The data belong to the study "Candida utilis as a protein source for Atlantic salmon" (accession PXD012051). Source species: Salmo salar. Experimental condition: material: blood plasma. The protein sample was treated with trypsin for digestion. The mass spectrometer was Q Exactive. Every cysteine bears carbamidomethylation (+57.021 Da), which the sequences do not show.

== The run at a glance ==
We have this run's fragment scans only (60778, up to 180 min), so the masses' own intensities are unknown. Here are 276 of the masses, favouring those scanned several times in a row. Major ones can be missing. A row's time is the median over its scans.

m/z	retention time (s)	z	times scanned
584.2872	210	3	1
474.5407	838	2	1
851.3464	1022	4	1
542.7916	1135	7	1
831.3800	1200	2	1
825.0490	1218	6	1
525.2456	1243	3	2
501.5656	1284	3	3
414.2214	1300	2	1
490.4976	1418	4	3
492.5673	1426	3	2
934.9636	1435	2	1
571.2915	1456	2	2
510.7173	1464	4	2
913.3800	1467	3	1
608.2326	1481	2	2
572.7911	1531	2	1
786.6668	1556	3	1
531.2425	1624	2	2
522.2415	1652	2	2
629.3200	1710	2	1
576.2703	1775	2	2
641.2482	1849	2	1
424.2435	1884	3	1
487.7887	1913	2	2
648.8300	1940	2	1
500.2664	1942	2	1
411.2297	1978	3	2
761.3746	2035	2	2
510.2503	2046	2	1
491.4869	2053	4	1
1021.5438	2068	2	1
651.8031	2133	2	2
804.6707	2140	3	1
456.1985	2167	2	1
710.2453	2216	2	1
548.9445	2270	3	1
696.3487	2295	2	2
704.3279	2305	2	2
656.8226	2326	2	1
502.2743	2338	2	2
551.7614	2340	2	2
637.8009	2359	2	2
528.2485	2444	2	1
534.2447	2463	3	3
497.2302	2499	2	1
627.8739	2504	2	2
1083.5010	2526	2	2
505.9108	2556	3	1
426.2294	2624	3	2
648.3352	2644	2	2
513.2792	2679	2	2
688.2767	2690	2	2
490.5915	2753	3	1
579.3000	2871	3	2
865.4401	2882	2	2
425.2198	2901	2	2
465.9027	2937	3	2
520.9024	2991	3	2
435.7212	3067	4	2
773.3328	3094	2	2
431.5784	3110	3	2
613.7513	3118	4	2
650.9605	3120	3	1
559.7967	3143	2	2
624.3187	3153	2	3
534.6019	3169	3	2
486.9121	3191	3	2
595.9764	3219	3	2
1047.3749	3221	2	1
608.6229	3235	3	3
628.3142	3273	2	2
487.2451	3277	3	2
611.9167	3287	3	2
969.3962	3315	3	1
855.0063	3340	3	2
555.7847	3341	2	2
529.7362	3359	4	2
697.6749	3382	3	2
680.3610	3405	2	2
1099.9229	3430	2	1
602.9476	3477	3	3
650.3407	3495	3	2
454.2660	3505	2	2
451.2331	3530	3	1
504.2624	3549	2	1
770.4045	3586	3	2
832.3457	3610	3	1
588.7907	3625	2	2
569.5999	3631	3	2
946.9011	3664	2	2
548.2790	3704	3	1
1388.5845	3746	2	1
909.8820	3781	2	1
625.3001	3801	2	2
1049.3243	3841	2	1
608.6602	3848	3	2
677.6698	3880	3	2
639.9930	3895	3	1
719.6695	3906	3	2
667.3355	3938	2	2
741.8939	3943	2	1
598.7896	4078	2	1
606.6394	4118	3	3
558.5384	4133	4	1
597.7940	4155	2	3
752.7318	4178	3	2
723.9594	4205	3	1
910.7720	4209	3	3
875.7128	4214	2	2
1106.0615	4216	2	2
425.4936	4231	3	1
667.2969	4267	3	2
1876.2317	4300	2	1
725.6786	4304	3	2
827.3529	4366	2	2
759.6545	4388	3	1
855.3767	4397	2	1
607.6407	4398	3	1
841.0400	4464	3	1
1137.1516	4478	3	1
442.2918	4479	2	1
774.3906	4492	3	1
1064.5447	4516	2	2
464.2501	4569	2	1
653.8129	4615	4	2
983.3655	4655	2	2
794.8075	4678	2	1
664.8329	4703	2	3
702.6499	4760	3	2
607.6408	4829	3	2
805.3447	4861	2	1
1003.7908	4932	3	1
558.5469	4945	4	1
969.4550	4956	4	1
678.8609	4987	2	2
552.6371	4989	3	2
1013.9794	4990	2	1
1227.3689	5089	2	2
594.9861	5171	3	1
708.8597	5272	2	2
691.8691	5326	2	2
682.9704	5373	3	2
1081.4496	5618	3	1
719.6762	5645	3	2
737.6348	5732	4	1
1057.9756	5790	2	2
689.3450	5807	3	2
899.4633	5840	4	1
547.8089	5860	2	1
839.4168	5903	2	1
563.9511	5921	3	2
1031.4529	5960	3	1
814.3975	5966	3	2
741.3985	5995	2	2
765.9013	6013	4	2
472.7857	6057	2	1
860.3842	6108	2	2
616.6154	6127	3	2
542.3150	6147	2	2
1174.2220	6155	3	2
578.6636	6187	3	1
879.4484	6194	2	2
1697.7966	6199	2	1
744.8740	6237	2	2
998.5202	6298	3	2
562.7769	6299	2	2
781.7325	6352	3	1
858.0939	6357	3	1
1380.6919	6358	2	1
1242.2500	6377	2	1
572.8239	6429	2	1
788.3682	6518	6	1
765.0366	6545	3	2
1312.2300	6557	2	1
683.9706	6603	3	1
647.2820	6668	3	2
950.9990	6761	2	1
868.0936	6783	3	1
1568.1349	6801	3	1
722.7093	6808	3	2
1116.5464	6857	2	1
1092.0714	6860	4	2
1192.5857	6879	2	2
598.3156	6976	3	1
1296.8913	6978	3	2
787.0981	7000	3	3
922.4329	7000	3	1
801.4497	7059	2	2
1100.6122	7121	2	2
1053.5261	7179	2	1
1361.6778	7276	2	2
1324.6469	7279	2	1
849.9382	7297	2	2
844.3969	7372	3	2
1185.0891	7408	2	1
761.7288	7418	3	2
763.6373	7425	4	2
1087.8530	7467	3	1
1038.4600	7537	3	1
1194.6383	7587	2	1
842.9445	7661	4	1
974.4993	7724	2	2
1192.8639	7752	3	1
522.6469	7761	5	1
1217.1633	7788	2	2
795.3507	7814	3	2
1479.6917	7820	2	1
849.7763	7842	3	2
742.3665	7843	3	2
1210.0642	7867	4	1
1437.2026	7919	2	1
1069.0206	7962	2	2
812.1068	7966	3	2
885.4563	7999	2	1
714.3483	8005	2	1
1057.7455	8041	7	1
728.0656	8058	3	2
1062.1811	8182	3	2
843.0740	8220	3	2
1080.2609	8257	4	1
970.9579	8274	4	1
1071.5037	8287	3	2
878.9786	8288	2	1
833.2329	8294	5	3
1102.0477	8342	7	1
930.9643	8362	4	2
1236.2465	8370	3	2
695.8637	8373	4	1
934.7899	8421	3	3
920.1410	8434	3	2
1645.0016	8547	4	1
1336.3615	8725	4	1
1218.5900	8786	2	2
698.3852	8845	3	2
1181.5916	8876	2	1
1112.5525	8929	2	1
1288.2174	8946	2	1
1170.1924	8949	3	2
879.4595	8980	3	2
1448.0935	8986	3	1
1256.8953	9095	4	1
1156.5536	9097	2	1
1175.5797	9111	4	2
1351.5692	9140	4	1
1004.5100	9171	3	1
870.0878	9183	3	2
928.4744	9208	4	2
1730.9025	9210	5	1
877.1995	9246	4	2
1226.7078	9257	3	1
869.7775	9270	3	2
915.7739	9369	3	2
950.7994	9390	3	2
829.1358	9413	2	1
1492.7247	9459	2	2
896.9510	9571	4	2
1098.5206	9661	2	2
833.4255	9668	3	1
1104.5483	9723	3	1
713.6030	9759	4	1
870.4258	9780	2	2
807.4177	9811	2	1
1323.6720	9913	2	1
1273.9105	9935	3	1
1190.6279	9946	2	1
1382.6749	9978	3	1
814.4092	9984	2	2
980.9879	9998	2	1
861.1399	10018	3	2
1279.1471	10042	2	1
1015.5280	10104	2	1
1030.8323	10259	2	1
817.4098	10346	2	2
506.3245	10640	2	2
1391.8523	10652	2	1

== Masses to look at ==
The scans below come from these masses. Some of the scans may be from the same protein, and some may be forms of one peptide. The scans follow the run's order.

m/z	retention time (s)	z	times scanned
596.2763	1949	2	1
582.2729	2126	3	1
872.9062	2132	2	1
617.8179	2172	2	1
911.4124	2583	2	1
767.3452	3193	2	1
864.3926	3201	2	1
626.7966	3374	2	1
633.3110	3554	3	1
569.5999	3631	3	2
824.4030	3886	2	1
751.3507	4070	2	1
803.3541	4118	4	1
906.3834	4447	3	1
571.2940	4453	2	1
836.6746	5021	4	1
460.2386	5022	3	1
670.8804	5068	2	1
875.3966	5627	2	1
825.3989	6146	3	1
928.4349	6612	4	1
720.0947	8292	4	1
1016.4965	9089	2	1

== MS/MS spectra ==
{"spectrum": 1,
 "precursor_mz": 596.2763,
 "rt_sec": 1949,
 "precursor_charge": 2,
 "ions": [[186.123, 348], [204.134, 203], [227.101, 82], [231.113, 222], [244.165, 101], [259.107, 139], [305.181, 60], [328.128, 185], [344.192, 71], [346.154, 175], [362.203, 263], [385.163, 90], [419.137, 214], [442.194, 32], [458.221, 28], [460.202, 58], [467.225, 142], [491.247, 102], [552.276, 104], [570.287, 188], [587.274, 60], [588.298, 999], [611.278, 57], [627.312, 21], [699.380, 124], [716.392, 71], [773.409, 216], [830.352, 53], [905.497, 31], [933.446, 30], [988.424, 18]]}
Best hit: [Gln->pyro-Glu]-QFCGKPEGTGK, probability 99%
From: Complement factor H (LOC106595673, A0ABM3CBC1)
Annotated peaks: 588.30 y6 | 186.12 y2-H2O | 362.20 y4 | 231.11 a2 | 773.41 y8 | 419.14 b3 | 204.13 y2 | 570.29 y6-H2O | 346.15 internal-CGK | 467.23 y9 2+ | 259.11 b2 | 491.25 y5 | 227.10 internal-PE | 716.39 y7 | 344.19 y4-H2O | 587.27 parent-H2O 2+ | 305.18 y3 | 830.35 b7 | 442.19 internal-PEGTG | 933.45 y9 | 458.22 y9-H2O 2+ | 988.42 b9

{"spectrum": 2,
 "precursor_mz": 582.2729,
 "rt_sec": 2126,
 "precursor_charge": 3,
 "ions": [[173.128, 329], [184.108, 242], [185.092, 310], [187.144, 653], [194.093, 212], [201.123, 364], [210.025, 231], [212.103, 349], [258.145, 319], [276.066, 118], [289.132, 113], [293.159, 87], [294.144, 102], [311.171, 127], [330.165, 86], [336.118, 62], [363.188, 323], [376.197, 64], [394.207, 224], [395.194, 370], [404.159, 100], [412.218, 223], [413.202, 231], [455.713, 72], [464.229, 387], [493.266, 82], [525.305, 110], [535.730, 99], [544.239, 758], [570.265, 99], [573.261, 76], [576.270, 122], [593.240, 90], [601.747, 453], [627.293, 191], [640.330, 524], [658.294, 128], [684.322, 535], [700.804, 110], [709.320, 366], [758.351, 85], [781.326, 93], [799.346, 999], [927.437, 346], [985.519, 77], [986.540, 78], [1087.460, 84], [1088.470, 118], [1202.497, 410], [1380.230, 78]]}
Best hit: QTVTIDCKDGYTSEK, probability 99%
From: a variant or close relative of Complement factor H (LOC106595673, A0ABM3CBC1)
Annotated peaks: 799.35 y7 | 544.24 y9 2+ | 684.32 y6 | 640.33 b6-H2O | 601.75 y10 2+ | 1202.50 y10 | 464.23 y4 | 201.12 internal-TV | 212.10 b2-H2O | 927.44 y8 | 173.13 internal-TV-CO | 363.19 y3 | 258.15 y2-H2O | 413.20 b4-NH3 | 412.22 b4-H2O | 627.29 y5 | 658.29 y11 2+ | 311.17 b3-H2O | 576.27 parent-H2O 3+ | 276.07 internal-DC | 289.13 internal-CK | 525.31 b5-H2O | 404.16 internal-DCK | 535.73 y9-NH3 2+ | 781.33 y7-H2O | 593.24 y10-NH3 2+ | 330.17 internal-TID | 758.35 y13 2+ | 1087.46 y9 | 455.71 y8-NH3 2+ | 336.12 internal-DGY

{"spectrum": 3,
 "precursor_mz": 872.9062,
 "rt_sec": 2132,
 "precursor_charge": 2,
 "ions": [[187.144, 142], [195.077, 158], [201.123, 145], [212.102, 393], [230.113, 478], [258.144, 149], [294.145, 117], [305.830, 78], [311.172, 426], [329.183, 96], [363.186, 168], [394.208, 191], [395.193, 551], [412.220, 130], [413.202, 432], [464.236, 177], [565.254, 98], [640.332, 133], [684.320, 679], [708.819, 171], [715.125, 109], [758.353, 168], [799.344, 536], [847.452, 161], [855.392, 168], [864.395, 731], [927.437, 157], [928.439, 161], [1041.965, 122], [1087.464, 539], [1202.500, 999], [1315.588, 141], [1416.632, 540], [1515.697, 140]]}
The same neutral mass as scan 2, in a different charge state and at about the same time. Recurring here: that scan's y3, y4, y6, y7, y8, y9, y10 and y13 2+.
Best hit: QTVTIDCKDGYTSEK, probability 99%
From: a variant or close relative of Complement factor H (LOC106595673, A0ABM3CBC1)
Annotated peaks: 1202.50 y10 | 864.40 parent-NH3 2+ | 684.32 y6 | 1416.63 y12 | 1087.46 y9 | 799.34 y7 | 230.11 b2 | 413.20 b4-NH3 | 311.17 b3-H2O | 212.10 b2-H2O | 464.24 y4 | 708.82 y12 2+ | 363.19 y3 | 758.35 y13 2+ | 928.44 y8 isotope | 927.44 y8 | 258.14 y2-H2O | 201.12 internal-TV | 1315.59 y11 | 1515.70 y13 | 640.33 b6-H2O | 412.22 b4-H2O | 329.18 b3

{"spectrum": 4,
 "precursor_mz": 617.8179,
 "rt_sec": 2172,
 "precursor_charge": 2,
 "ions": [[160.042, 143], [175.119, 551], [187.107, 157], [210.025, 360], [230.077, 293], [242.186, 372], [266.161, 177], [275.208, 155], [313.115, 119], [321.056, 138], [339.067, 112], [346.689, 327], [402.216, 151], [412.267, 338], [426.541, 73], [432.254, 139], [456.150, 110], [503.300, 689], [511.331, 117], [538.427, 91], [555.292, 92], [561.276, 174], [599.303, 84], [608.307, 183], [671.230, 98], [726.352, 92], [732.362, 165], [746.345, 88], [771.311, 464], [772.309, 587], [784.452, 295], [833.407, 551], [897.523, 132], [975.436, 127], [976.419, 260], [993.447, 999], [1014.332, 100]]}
Best hit: LKCTNN[Deamidated]GWIK, probability 98%
From: Complement factor H (LOC106595673, A0ABM3CBC1)
Annotated peaks: 993.45 y8 | 503.30 y4 | 833.41 y7 | 242.19 b2 | 976.42 y8-NH3 | 561.28 y9 2+ | 732.36 y6 | 402.22 b3 | 975.44 b8 | 599.30 b5-H2O

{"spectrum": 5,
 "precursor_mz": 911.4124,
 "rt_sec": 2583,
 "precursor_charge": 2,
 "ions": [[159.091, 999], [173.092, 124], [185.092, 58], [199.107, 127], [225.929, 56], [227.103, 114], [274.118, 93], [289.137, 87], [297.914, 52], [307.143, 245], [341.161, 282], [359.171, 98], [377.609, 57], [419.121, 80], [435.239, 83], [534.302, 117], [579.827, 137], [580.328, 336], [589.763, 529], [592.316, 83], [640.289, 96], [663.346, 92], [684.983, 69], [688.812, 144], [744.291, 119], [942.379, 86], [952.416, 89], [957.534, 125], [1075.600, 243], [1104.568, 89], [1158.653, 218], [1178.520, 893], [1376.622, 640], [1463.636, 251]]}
Best hit: ATWSPTPECEEVKCK, probability 99%
From: Complement factor H (LOC106595673, A0ABM3CBC1)
Annotated peaks: 159.09 immonium W | 1178.52 y9 | 1376.62 y11 | 589.76 y9 2+ | 341.16 b3-H2O | 1463.64 y12 | 307.14 y2 | 688.81 y11 2+ | 199.11 internal-PT | 173.09 b2 | 744.29 internal-PECEEV | 534.30 y4 | 227.10 internal-PE | 359.17 b3 | 640.29 y10 2+ | 274.12 internal-WS | 663.35 y5 | 952.42 y7 | 435.24 y3 | 419.12 internal-ECE | 185.09 internal-SP

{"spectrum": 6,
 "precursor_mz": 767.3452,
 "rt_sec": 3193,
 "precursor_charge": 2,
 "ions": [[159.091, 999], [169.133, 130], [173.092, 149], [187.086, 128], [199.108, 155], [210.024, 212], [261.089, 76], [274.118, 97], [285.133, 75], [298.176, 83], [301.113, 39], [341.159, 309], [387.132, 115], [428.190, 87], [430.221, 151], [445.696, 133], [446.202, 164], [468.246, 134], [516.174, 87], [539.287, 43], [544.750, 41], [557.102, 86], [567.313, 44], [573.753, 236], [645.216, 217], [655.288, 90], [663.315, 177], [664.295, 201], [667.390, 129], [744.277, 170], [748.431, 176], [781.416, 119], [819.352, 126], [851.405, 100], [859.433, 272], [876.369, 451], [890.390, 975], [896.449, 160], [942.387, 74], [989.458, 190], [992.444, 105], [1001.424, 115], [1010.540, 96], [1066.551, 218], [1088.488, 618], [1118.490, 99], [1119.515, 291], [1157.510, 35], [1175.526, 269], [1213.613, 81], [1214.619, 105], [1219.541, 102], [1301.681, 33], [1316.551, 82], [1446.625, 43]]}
Relative to scan 5, the neutral mass is about 288.13 Da lighter. Recurring here: scan 5's b2. Moved by the same mass, divided by the ion's charge: that scan's y7 to 664.30 (y5 here), y9 to 890.39 (y7 here), y9 2+ to 445.70 (y7 2+ here), y11 to 1088.49 (y9 here), y11 2+ to 544.75 (y9 2+ here).
Best hit: ATWSPTPECEEVK, probability 90%
From: Complement factor H (LOC106595673, A0ABM3CBC1)
Annotated peaks: 159.09 immonium W | 890.39 y7 | 1088.49 y9 | 341.16 b3-H2O | 1175.53 y10 | 645.22 internal-PECEE | 664.30 y5 | 446.20 b4 | 199.11 internal-PT | 173.09 b2 | 445.70 y7 2+ | 387.13 internal-PEC | 274.12 internal-WS | 428.19 b4-H2O | 516.17 internal-PECE | 544.75 y9 2+ | 1157.51 y10-H2O

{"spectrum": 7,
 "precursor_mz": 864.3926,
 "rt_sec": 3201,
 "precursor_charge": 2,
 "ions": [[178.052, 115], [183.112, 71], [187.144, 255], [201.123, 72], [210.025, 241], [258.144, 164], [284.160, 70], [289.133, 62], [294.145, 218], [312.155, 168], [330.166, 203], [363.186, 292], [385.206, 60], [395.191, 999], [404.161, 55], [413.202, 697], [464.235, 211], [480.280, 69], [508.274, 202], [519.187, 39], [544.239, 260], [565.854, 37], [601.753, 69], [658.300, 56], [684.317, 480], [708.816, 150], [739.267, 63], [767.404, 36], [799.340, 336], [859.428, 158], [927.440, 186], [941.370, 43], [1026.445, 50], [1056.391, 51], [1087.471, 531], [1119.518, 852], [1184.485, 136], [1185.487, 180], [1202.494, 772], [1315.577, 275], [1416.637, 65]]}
Relative to scan 2, the neutral mass is about 17.03 Da lighter. Shared peaks include scan 2's y6, y7, y8, y9, y9 2+, y10, y10 2+ and y11 2+.
Best hit: [Gln->pyro-Glu]-QTVTIDCKDGYTSEK, probability 99%
From: a variant or close relative of Complement factor H (LOC106595673, A0ABM3CBC1)
Annotated peaks: 395.19 b4-H2O | 1202.49 y10 | 413.20 b4 | 1087.47 y9 | 684.32 y6 | 799.34 y7 | 363.19 y3 | 1315.58 y11 | 544.24 y9 2+ | 294.15 b3-H2O | 464.24 y4 | 330.17 internal-TID | 508.27 b5-H2O | 927.44 y8 | 1185.49 y10-H2O isotope | 312.16 b3 | 258.14 y2-H2O | 708.82 y12 2+ | 1184.49 y10-H2O | 201.12 internal-TV | 183.11 internal-TV-H2O | 284.16 a3 | 601.75 y10 2+ | 1416.64 y12 | 289.13 internal-CK | 385.21 a4 | 658.30 y11 2+ | 404.16 internal-DCK | 1026.45 b9-H2O | 519.19 internal-DCKD

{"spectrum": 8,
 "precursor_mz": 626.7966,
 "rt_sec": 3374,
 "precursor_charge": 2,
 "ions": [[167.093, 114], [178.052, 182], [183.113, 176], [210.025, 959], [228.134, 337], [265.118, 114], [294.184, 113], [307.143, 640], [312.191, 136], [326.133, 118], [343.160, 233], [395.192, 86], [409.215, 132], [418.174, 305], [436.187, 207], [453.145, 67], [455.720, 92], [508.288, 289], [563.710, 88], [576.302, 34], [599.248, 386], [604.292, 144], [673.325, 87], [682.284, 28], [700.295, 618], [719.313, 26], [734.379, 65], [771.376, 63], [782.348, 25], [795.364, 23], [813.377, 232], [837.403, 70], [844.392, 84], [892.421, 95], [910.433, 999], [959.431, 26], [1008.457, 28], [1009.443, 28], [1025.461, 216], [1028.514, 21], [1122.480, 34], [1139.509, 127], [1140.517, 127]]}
Best hit: INDPLTYECK, probability 99%
From: Complement factor H (LOC106595673, A0ABM3CBC1)
Annotated peaks: 910.43 y7 | 307.14 y2 | 700.30 y5 | 599.25 y4 | 228.13 b2 | 418.17 y3-H2O | 343.16 b3 | 813.38 y6 | 1025.46 y8 | 436.19 y3 | 604.29 internal-PLTYE | 312.19 internal-PLT | 1140.52 y9 isotope | 1139.51 y9 | 326.13 b3-NH3 | 265.12 internal-TY | 892.42 y7-H2O | 455.72 y7 2+ | 453.15 internal-YEC | 1122.48 y9-NH3 | 682.28 y5-H2O | 795.36 y6-H2O

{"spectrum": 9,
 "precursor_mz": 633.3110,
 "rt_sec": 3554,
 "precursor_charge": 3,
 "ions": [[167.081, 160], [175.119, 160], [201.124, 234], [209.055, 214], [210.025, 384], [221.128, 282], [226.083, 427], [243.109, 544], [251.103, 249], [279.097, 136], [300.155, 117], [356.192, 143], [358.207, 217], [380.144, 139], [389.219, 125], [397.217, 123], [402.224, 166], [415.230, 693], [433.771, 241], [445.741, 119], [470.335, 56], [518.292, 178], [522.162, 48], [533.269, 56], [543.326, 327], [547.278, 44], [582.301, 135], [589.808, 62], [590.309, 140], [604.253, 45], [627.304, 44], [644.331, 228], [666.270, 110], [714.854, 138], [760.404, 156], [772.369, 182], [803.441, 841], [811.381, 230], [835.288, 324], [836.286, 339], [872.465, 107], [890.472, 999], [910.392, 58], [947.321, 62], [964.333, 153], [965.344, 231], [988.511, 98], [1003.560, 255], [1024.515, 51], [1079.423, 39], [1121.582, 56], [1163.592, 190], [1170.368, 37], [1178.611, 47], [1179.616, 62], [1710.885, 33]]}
Best hit: NQIDYTCISPYKGPGGK, probability 99%
From: Complement factor H (LOC106595673, A0ABM3CBC1)
Annotated peaks: 890.47 y9 | 803.44 y8 | 415.23 y5 | 243.11 b2 | 226.08 b2-NH3 | 543.33 y6 | 1003.56 y10 | 251.10 internal-DY-CO | 201.12 internal-IS | 358.21 y4 | 1163.59 y11 | 402.22 y8 2+ | 356.19 b3 | 380.14 internal-DYT | 279.10 internal-DY | 582.30 y11 2+ | 389.22 internal-PYK | 445.74 y9 2+ | 872.47 y9-H2O | 627.30 parent-H2O 3+

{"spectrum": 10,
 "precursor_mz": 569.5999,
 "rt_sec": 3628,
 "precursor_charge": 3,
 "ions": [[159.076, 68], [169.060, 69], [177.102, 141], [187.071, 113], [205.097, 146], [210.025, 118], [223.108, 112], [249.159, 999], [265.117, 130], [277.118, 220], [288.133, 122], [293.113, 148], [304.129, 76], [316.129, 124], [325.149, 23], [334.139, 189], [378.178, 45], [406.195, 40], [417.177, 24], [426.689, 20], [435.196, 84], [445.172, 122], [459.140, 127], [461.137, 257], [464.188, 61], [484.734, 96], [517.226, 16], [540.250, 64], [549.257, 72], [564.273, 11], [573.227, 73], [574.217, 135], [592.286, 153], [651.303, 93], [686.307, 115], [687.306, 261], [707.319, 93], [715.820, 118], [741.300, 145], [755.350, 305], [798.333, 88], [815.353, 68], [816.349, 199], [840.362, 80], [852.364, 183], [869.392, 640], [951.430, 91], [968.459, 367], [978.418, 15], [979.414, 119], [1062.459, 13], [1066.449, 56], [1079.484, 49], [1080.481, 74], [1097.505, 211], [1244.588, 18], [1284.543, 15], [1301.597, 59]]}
Best hit: YIEGFEVNYECRK, probability 99%
From: Complement factor H (LOC106595673, A0ABM3CBC1)
Annotated peaks: 249.16 a2 | 869.39 y6 | 968.46 y7 | 755.35 y5 | 277.12 internal-FE | 1097.51 y8 | 334.14 internal-EGF | 852.36 y6-NH3 | 592.29 y4 | 293.11 internal-YE | 205.10 internal-GF | 177.10 internal-GF-CO | 265.12 internal-YE-CO | 316.13 internal-EGF-H2O | 288.13 y4-NH3 2+ | 715.82 y11 2+ | 187.07 internal-EG | 484.73 y7 2+ | 651.30 y10 2+ | 951.43 y7-NH3 | 435.20 y6 2+ | 1080.48 y8-NH3 | 549.26 y8 2+ | 169.06 internal-EG-H2O | 159.08 internal-EG-CO | 540.25 y8-H2O 2+ | 1301.60 y10 | 1079.48 y8-H2O | 378.18 y5 2+ | 406.20 b3 | 426.69 y6-NH3 2+

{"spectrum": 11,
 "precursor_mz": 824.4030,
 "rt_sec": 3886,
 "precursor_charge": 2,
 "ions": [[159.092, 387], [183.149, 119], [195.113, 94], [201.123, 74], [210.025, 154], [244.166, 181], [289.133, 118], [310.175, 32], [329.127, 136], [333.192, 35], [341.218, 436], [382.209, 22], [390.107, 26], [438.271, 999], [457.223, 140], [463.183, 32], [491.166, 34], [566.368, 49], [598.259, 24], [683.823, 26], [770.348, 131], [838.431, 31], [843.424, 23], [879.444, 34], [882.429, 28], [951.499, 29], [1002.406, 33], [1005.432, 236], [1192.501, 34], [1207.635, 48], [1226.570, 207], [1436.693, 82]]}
Best hit: PACKPQGVPCDPPPK, probability 70%
From: a variant or close relative of Complement factor H (LOC106595673, A0ABM3CBC1), if the peptide is right
Annotated peaks: 438.27 y4 | 341.22 y3 | 244.17 y2 | 457.22 b4 | 329.13 b3 | 289.13 internal-CK | 195.11 internal-PP | 838.43 b8 | 382.21 internal-PQGV

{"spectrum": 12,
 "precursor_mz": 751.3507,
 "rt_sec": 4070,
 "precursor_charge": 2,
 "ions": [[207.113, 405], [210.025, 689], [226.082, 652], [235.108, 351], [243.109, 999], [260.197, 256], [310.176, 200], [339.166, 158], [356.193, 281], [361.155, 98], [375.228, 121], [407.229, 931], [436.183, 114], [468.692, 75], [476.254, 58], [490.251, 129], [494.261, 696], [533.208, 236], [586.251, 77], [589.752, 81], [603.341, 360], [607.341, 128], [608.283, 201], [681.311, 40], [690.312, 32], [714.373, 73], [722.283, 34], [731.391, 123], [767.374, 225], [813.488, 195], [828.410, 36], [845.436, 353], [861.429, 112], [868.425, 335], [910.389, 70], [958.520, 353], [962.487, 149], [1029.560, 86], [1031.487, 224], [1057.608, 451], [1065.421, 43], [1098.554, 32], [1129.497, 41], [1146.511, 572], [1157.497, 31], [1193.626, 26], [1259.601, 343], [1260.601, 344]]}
Compared with scan 9, this peptide measures about 396.22 Da lighter. Recurring here: that scan's b2 and b3. Shifted by that mass: that scan's y10 to 607.34 (y5 here), y11 to 767.37 (y6 here).
Best hit: NQIDYTCISPYK, probability 99%
From: Complement factor H (LOC106595673, A0ABM3CBC1)
Annotated peaks: 243.11 b2 | 407.23 y3 | 494.26 y4 | 226.08 b2-NH3 | 1146.51 y9 | 1260.60 y10 isotope | 1259.60 y10 | 868.43 y7 | 356.19 b3 | 767.37 y6 | 1031.49 y8 | 310.18 y2 | 339.17 b3-NH3 | 607.34 y5 | 361.16 internal-CIS | 476.25 y4-H2O | 1129.50 y9-NH3

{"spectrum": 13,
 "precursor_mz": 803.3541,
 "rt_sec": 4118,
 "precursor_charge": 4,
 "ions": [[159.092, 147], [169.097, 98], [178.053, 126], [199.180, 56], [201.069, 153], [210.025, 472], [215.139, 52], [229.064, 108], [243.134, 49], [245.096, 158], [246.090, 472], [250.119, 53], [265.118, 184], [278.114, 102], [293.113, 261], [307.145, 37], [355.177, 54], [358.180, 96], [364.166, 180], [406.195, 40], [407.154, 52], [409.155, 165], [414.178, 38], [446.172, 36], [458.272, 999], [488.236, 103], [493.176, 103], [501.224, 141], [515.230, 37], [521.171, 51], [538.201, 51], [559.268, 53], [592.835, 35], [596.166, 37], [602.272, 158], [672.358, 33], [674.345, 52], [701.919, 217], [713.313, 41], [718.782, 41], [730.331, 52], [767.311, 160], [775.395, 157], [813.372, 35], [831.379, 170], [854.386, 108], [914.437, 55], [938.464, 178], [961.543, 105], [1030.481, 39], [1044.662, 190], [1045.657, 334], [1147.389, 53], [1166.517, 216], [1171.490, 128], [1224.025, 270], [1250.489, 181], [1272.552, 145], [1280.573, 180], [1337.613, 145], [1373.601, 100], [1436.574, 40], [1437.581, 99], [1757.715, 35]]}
Best hit: MNYELLDSNARPTATCTTN[Ammonia-loss]GWTQTHGCK, probability 70%
From: Complement factor H (LOC106595673, A0ABM3CBC1), if the peptide is right
Annotated peaks: 246.09 b2 | 1224.03 y22 2+ | 1166.52 y21 2+ | 364.17 y3 | 1280.57 y23 2+ | 831.38 y7 | 409.16 b3 | 767.31 y13 2+ | 602.27 y5 | 159.09 immonium W | 1272.55 y11 | 501.22 y4 | 1171.49 y10 | 229.06 b2-NH3 | 1373.60 y12 | 407.15 internal-NYE | 730.33 y6 | 521.17 b4-NH3 | 538.20 b4 | 713.31 y6-NH3 | 406.20 internal-YEL | 307.15 y2 | 813.37 y7-H2O

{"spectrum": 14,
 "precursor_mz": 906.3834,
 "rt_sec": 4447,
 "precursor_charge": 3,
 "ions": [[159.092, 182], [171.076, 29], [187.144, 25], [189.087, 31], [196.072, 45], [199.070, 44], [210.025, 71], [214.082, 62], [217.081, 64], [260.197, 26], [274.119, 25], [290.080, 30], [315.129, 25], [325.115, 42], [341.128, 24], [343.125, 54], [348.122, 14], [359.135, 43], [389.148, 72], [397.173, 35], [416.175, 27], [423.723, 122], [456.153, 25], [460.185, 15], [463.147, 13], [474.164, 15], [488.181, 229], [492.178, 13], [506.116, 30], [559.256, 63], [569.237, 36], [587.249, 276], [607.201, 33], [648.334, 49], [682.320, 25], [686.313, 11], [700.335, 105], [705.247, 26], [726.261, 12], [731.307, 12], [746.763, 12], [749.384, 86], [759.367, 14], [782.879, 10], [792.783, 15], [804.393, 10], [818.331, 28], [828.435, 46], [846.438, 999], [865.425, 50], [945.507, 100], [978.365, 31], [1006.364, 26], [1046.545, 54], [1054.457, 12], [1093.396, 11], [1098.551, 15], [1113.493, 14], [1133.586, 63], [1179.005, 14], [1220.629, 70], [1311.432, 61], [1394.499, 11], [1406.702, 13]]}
Best hit: GSSEMDCN[Deamidated]DKGEWSSTVPTCEVIK, probability 90%
From: Complement factor H (LOC106595673, A0ABM3CBC1)
Annotated peaks: 846.44 y7 | 587.25 internal-PTCEV | 488.18 internal-PTCE | 159.09 immonium W | 423.72 y7 2+ | 700.34 internal-PTCEVI | 945.51 y8 | 749.38 y6 | 389.15 internal-CEV | 1220.63 y11 | 217.08 internal-SE | 1133.59 y10 | 214.08 b3-H2O | 1311.43 b12 | 1046.55 y9 | 343.13 b4-H2O | 648.33 y5 | 828.44 y7-H2O | 199.07 internal-SE-H2O | 359.14 internal-PTC | 607.20 b6 | 189.09 internal-ST | 506.12 internal-DCN[Deamidated]D | 290.08 internal-CE | 171.08 internal-ST-H2O | 416.18 internal-N[Deamidated]DKG | 260.20 y2 | 274.12 internal-WS | 341.13 internal-PTC-H2O | 792.78 b14 2+ | 460.19 internal-GEWS | 474.16 b5-H2O | 348.12 internal-SEM | 1179.01 y20 2+ | 1113.49 y19 2+ | 759.37 y13-H2O 2+ | 1406.70 y12 | 463.15 internal-SEMD | 492.18 b5

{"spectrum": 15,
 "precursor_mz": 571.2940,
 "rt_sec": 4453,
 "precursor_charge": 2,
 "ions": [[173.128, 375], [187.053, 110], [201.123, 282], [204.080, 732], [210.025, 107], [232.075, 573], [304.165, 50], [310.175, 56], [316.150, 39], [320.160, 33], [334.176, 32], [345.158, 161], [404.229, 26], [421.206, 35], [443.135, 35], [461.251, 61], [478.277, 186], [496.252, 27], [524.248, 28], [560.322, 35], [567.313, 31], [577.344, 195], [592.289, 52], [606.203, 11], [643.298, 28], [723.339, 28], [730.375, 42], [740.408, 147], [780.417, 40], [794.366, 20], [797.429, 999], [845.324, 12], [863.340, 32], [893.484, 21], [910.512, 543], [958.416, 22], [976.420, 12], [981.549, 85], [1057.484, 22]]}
Best hit: CAIGYVGFVR, probability 99%
From: Complement factor H (LOC106595673, A0ABM3CBC1)
Annotated peaks: 797.43 y7 | 204.08 a2 | 232.08 b2 | 910.51 y8 | 577.34 y5 | 478.28 y4 | 345.16 b3 | 740.41 y6 | 981.55 y9 | 461.25 y4-NH3 | 304.17 internal-VGF | 560.32 y5-NH3 | 320.16 internal-GYV | 334.18 internal-IGY | 404.23 y3-NH3 | 893.48 y8-NH3

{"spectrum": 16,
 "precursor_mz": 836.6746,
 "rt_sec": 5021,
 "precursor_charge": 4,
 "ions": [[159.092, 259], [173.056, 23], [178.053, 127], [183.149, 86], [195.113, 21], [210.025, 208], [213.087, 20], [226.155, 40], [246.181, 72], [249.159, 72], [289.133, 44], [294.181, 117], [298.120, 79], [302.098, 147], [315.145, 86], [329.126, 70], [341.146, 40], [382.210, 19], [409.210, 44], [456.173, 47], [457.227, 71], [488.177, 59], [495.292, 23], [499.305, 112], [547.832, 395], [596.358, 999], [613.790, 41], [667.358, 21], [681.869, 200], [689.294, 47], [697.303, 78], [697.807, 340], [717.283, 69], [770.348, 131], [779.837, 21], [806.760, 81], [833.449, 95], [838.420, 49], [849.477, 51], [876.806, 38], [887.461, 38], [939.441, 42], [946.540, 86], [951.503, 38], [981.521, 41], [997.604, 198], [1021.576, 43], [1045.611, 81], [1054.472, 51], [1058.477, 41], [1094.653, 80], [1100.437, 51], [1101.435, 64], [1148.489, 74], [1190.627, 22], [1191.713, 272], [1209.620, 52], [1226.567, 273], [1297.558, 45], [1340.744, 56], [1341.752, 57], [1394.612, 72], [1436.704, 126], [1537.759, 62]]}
Best hit: DGEWQTPLPACKPQGVICDPPPKVENAIVK, probability 90%
From: Complement factor H (LOC106595673, A0ABM3CBC1)
Annotated peaks: 596.36 y11 2+ | 547.83 y10 2+ | 1191.71 y11 | 159.09 immonium W | 997.60 y9 | 302.10 b3 | 499.31 y9 2+ | 315.15 internal-WQ | 1094.65 y10 | 246.18 y2 | 329.13 internal-PAC | 717.28 b6 | 488.18 b4 | 289.13 internal-CK | 226.16 internal-KP | 173.06 b2 | 495.29 internal-PQGVI | 195.11 internal-PP | 667.36 internal-PLPACK | 213.09 internal-DP | 382.21 internal-PQGV

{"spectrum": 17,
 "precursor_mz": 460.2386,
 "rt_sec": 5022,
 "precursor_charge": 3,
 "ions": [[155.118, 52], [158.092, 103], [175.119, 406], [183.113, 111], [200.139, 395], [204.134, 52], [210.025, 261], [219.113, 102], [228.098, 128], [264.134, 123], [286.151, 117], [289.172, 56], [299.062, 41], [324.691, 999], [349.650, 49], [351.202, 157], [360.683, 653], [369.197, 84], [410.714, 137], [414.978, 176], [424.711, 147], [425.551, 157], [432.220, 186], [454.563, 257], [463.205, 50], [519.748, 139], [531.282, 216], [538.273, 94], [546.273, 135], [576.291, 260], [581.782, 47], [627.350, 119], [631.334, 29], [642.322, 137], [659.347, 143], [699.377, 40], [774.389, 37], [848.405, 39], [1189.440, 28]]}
Best hit: NILILDQVQER, carrying a calcium ion in place of two protons (+37.947 Da) at an undetermined site, probability 90%
From: Complement factor H (LOC106595673, A0ABM3CBC1)
Annotated peaks: 175.12 y1 | 200.14 a2 | 576.29 y9 2+ | 454.56 parent-NH3 3+ | 432.22 y3 | 659.35 y5 | 519.75 y8 2+ | 642.32 y5-NH3 | 286.15 y2-H2O | 158.09 y1-NH3 | 463.21 y7 2+

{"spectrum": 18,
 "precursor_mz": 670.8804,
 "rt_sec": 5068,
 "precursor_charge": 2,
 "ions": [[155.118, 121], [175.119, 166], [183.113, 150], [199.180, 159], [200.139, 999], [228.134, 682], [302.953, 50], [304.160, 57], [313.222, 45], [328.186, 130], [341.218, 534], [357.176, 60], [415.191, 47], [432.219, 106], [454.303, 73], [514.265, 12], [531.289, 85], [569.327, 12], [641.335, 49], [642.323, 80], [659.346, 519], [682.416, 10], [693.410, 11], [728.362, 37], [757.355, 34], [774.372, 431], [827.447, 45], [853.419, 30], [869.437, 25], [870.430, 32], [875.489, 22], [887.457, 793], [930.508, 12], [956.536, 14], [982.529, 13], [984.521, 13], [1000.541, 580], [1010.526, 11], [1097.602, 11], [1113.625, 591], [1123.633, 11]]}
Compared with scan 17, the neutral mass is about 37.95 Da lighter. The peaks in common include scan 17's y1, y3 and y5.
Best hit: NILILDQVQER, probability 99%
From: Complement factor H (LOC106595673, A0ABM3CBC1)
Annotated peaks: 200.14 a2 | 887.46 y7 | 228.13 b2 | 1113.63 y9 | 1000.54 y8 | 341.22 b3 | 659.35 y5 | 774.37 y6 | 175.12 y1 | 432.22 y3 | 531.29 y4 | 642.32 y5-NH3 | 454.30 b4 | 357.18 internal-LDQ | 304.16 y2 | 641.34 y5-H2O | 415.19 y3-NH3 | 313.22 a3 | 870.43 y7-NH3 | 982.53 y8-H2O | 514.27 y4-NH3 | 682.42 b6

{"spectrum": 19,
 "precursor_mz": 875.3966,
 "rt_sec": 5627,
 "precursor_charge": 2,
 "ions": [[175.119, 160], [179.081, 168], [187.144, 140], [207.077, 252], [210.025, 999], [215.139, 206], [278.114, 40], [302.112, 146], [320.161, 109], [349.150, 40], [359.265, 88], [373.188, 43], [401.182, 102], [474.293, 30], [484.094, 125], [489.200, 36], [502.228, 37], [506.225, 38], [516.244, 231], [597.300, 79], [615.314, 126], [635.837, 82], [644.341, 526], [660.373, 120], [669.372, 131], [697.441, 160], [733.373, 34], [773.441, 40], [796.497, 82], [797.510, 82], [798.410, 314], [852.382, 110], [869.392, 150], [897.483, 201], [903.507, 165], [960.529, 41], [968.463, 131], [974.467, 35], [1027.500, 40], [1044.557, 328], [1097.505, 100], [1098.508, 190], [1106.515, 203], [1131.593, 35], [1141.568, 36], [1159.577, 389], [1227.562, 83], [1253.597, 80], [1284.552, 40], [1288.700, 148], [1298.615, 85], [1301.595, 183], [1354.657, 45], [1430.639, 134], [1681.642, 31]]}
Compared with scan 10, the neutral mass is about 43.00 Da heavier. Shared peaks include that scan's y6, y7, y8 and y10.
Best hit: [Carbamyl]-YIEGFEVNYECRK, probability 85%
From: Complement factor H (LOC106595673, A0ABM3CBC1)
Annotated peaks: 207.08 b1 | 1301.60 y10 | 179.08 a1 | 869.39 y6 | 1430.64 y11 | 968.46 y7 | 320.16 b2 | 1097.51 y8 | 506.23 b4

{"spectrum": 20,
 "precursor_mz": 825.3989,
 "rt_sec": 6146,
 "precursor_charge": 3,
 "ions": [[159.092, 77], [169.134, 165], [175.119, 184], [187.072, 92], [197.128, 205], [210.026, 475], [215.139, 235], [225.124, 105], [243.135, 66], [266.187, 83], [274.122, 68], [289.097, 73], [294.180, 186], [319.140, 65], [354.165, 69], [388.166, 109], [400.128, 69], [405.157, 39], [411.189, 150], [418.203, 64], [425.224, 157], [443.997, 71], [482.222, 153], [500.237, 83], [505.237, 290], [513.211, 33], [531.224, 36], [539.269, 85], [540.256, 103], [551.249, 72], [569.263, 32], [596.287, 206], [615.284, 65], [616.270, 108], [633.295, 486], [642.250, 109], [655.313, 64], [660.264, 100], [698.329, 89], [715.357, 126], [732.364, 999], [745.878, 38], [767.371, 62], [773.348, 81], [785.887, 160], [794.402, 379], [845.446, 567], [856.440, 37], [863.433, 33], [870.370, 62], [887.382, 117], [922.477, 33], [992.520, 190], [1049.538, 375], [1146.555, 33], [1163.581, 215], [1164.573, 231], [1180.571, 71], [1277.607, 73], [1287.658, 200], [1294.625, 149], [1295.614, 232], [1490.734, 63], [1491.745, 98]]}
Best hit: EIEGACINPPVMNGFIVQSNER, probability 99%
From: Complement factor H (LOC106595673, A0ABM3CBC1)
Annotated peaks: 732.36 y6 | 845.45 y7 | 633.30 y5 | 794.40 y14 2+ | 1049.54 y9 | 505.24 y4 | 215.14 a2 | 1164.57 y21-NH3 2+ | 1163.58 y10 | 596.29 internal-PPVMNG | 197.13 internal-PV | 992.52 y8 | 294.18 internal-PPV | 175.12 y1 | 169.13 internal-PV-CO | 785.89 y14-NH3 2+ | 425.22 internal-PPVM | 482.22 b5-H2O | 411.19 b4-H2O | 1294.63 y11 | 887.38 b8 | 642.25 b6-H2O | 388.17 internal-CIN | 616.27 y5-NH3 | 225.12 b2-H2O | 660.26 b6 | 1491.75 y13 isotope | 187.07 internal-EG | 500.24 b5 | 773.35 b7 | 1277.61 y11-NH3 | 289.10 internal-GAC | 1180.57 b11 | 354.17 b3-H2O | 274.12 internal-CI | 243.14 b2 | 615.28 y5-H2O | 319.14 internal-NGF | 418.20 y3 | 1490.73 y13 | 870.37 b8-NH3 | 745.88 y13 2+ | 1146.56 y10-NH3

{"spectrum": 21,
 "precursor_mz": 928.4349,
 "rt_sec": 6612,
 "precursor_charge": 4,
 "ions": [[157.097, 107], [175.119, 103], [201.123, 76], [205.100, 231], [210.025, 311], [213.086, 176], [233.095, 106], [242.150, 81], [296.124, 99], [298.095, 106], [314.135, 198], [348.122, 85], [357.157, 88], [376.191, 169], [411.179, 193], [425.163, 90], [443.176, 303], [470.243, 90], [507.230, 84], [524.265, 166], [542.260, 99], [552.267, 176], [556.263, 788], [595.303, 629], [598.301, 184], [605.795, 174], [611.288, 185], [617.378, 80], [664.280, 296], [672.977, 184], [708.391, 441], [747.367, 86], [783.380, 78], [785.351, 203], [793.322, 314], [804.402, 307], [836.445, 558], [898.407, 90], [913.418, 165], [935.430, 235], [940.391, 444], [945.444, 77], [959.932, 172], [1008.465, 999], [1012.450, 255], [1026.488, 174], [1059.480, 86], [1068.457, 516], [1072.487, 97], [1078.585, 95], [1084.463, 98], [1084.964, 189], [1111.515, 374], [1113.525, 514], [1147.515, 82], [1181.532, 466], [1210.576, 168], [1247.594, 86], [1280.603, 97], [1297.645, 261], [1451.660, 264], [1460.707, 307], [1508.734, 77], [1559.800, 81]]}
Best hit: CPVIQANDNVVVIGNSEDATYGNVIQFECQSNR, probability 99%
From: Complement factor H (LOC106595673, A0ABM3CBC1)
Annotated peaks: 1068.46 y8 | 1181.53 y9 | 940.39 y7 | 1111.52 b10 | 793.32 y6 | 664.28 y5 | 1451.66 y12 | 1012.45 b9 | 598.30 b5 | 376.19 y3 | 1210.58 b11 | 175.12 y1 | 1280.60 y10 | 898.41 b8 | 470.24 b4 | 357.16 b3 | 783.38 b7

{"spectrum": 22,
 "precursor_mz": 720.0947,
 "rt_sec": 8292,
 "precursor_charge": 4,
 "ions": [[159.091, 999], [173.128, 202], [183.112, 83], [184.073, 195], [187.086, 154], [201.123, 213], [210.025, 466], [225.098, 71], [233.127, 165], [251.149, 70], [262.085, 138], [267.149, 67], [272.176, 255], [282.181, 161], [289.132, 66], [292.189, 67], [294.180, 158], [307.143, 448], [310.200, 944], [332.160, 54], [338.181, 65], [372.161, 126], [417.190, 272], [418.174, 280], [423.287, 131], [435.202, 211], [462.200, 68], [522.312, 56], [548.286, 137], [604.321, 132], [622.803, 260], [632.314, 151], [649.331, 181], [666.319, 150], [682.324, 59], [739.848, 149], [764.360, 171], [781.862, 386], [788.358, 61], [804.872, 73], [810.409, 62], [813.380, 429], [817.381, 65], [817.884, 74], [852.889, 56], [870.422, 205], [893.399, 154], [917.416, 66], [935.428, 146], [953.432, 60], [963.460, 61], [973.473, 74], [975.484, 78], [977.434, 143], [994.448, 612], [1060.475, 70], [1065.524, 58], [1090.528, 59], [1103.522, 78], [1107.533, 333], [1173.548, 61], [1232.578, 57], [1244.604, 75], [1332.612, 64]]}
Best hit: VTVTCTSGFWIFFSHLTEDTIQCK, probability 99%
From: Complement factor H (LOC106595673, A0ABM3CBC1)
Annotated peaks: 159.09 immonium W | 994.45 y8 | 307.14 y2 | 813.38 y13 2+ | 1107.53 y9 | 418.17 y3-NH3 | 417.19 y3-H2O | 622.80 y10 2+ | 201.12 b2 | 435.20 y3 | 173.13 a2 | 649.33 y5 | 764.36 y6 | 282.18 b3-H2O | 893.40 y7 | 632.31 y5-NH3 | 666.32 y11 2+ | 739.85 y12 2+ | 935.43 b9-H2O | 977.43 y8-NH3 | 262.09 internal-TC | 548.29 y4 | 183.11 b2-H2O | 1244.60 y10 | 804.87 y13-NH3 2+ | 225.10 internal-SH | 251.15 internal-HL | 462.20 internal-TVTC | 289.13 y2-H2O | 338.18 internal-SHL | 788.36 b8-H2O | 953.43 b9

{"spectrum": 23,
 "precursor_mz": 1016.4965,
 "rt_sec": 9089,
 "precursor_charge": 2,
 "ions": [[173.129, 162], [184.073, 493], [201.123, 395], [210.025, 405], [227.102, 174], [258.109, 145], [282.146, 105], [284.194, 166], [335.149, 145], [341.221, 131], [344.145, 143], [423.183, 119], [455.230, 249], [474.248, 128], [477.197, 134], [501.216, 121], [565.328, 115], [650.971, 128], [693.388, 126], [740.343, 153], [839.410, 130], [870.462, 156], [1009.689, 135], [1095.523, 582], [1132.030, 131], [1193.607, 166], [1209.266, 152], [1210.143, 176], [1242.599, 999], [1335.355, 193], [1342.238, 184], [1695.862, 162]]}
Best hit: SILDDFVFGAQVLYECR, probability 90%
From: Complement factor H (LOC106595673, A0ABM3CBC1)
Annotated peaks: 1242.60 y10 | 1095.52 y9 | 201.12 b2 | 1193.61 b11 | 173.13 a2 | 740.34 y5 | 335.15 y2 | 344.15 internal-LDD | 477.20 internal-DDFV | 341.22 internal-QVL | 839.41 y6

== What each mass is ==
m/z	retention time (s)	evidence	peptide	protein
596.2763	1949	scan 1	[Gln->pyro-Glu]-QFCGKPEGTGK	Complement factor H (A0ABM3CBC1)
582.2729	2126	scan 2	QTVTIDCKDGYTSEK	a variant or close relative of Complement factor H (A0ABM3CBC1)
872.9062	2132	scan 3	QTVTIDCKDGYTSEK	a variant or close relative of Complement factor H (A0ABM3CBC1)
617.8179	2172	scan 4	LKCTNN[Deamidated]GWIK	Complement factor H (A0ABM3CBC1)
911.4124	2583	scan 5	ATWSPTPECEEVKCK	Complement factor H (A0ABM3CBC1)
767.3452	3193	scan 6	ATWSPTPECEEVK	Complement factor H (A0ABM3CBC1)
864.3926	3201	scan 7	[Gln->pyro-Glu]-QTVTIDCKDGYTSEK	a variant or close relative of Complement factor H (A0ABM3CBC1)
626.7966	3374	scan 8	INDPLTYECK	Complement factor H (A0ABM3CBC1)
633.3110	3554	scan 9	NQIDYTCISPYKGPGGK	Complement factor H (A0ABM3CBC1)
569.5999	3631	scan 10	YIEGFEVNYECRK	Complement factor H (A0ABM3CBC1)
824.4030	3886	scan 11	PACKPQGVPCDPPPK (uncertain)	a variant or close relative of Complement factor H (A0ABM3CBC1), if the peptide is right
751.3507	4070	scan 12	NQIDYTCISPYK	Complement factor H (A0ABM3CBC1)
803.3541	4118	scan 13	MNYELLDSNARPTATCTTN[Ammonia-loss]GWTQTHGCK (uncertain)	Complement factor H (A0ABM3CBC1), if the peptide is right
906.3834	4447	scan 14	GSSEMDCN[Deamidated]DKGEWSSTVPTCEVIK	Complement factor H (A0ABM3CBC1)
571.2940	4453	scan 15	CAIGYVGFVR	Complement factor H (A0ABM3CBC1)
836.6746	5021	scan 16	DGEWQTPLPACKPQGVICDPPPKVENAIVK	Complement factor H (A0ABM3CBC1)
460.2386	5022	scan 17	NILILDQVQER with a calcium ion in place of two protons (+37.947 Da); the site is not settled	Complement factor H (A0ABM3CBC1)
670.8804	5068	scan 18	NILILDQVQER	Complement factor H (A0ABM3CBC1)
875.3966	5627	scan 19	[Carbamyl]-YIEGFEVNYECRK	Complement factor H (A0ABM3CBC1)
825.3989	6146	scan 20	EIEGACINPPVMNGFIVQSNER	Complement factor H (A0ABM3CBC1)
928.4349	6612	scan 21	CPVIQANDNVVVIGNSEDATYGNVIQFECQSNR	Complement factor H (A0ABM3CBC1)
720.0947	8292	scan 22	VTVTCTSGFWIFFSHLTEDTIQCK	Complement factor H (A0ABM3CBC1)
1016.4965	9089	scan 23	SILDDFVFGAQVLYECR	Complement factor H (A0ABM3CBC1)

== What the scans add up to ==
- Scans 1, 2, 3, 4, 5, 6, 7, 8, 9, 10, 12, 14, 15, 16, 17, 18, 19, 20, 21, 22 and 23: 17 peptides of Complement factor H (LOC106595673, A0ABM3CBC1) or of its close relatives. Scans 11 and 13 may belong here too.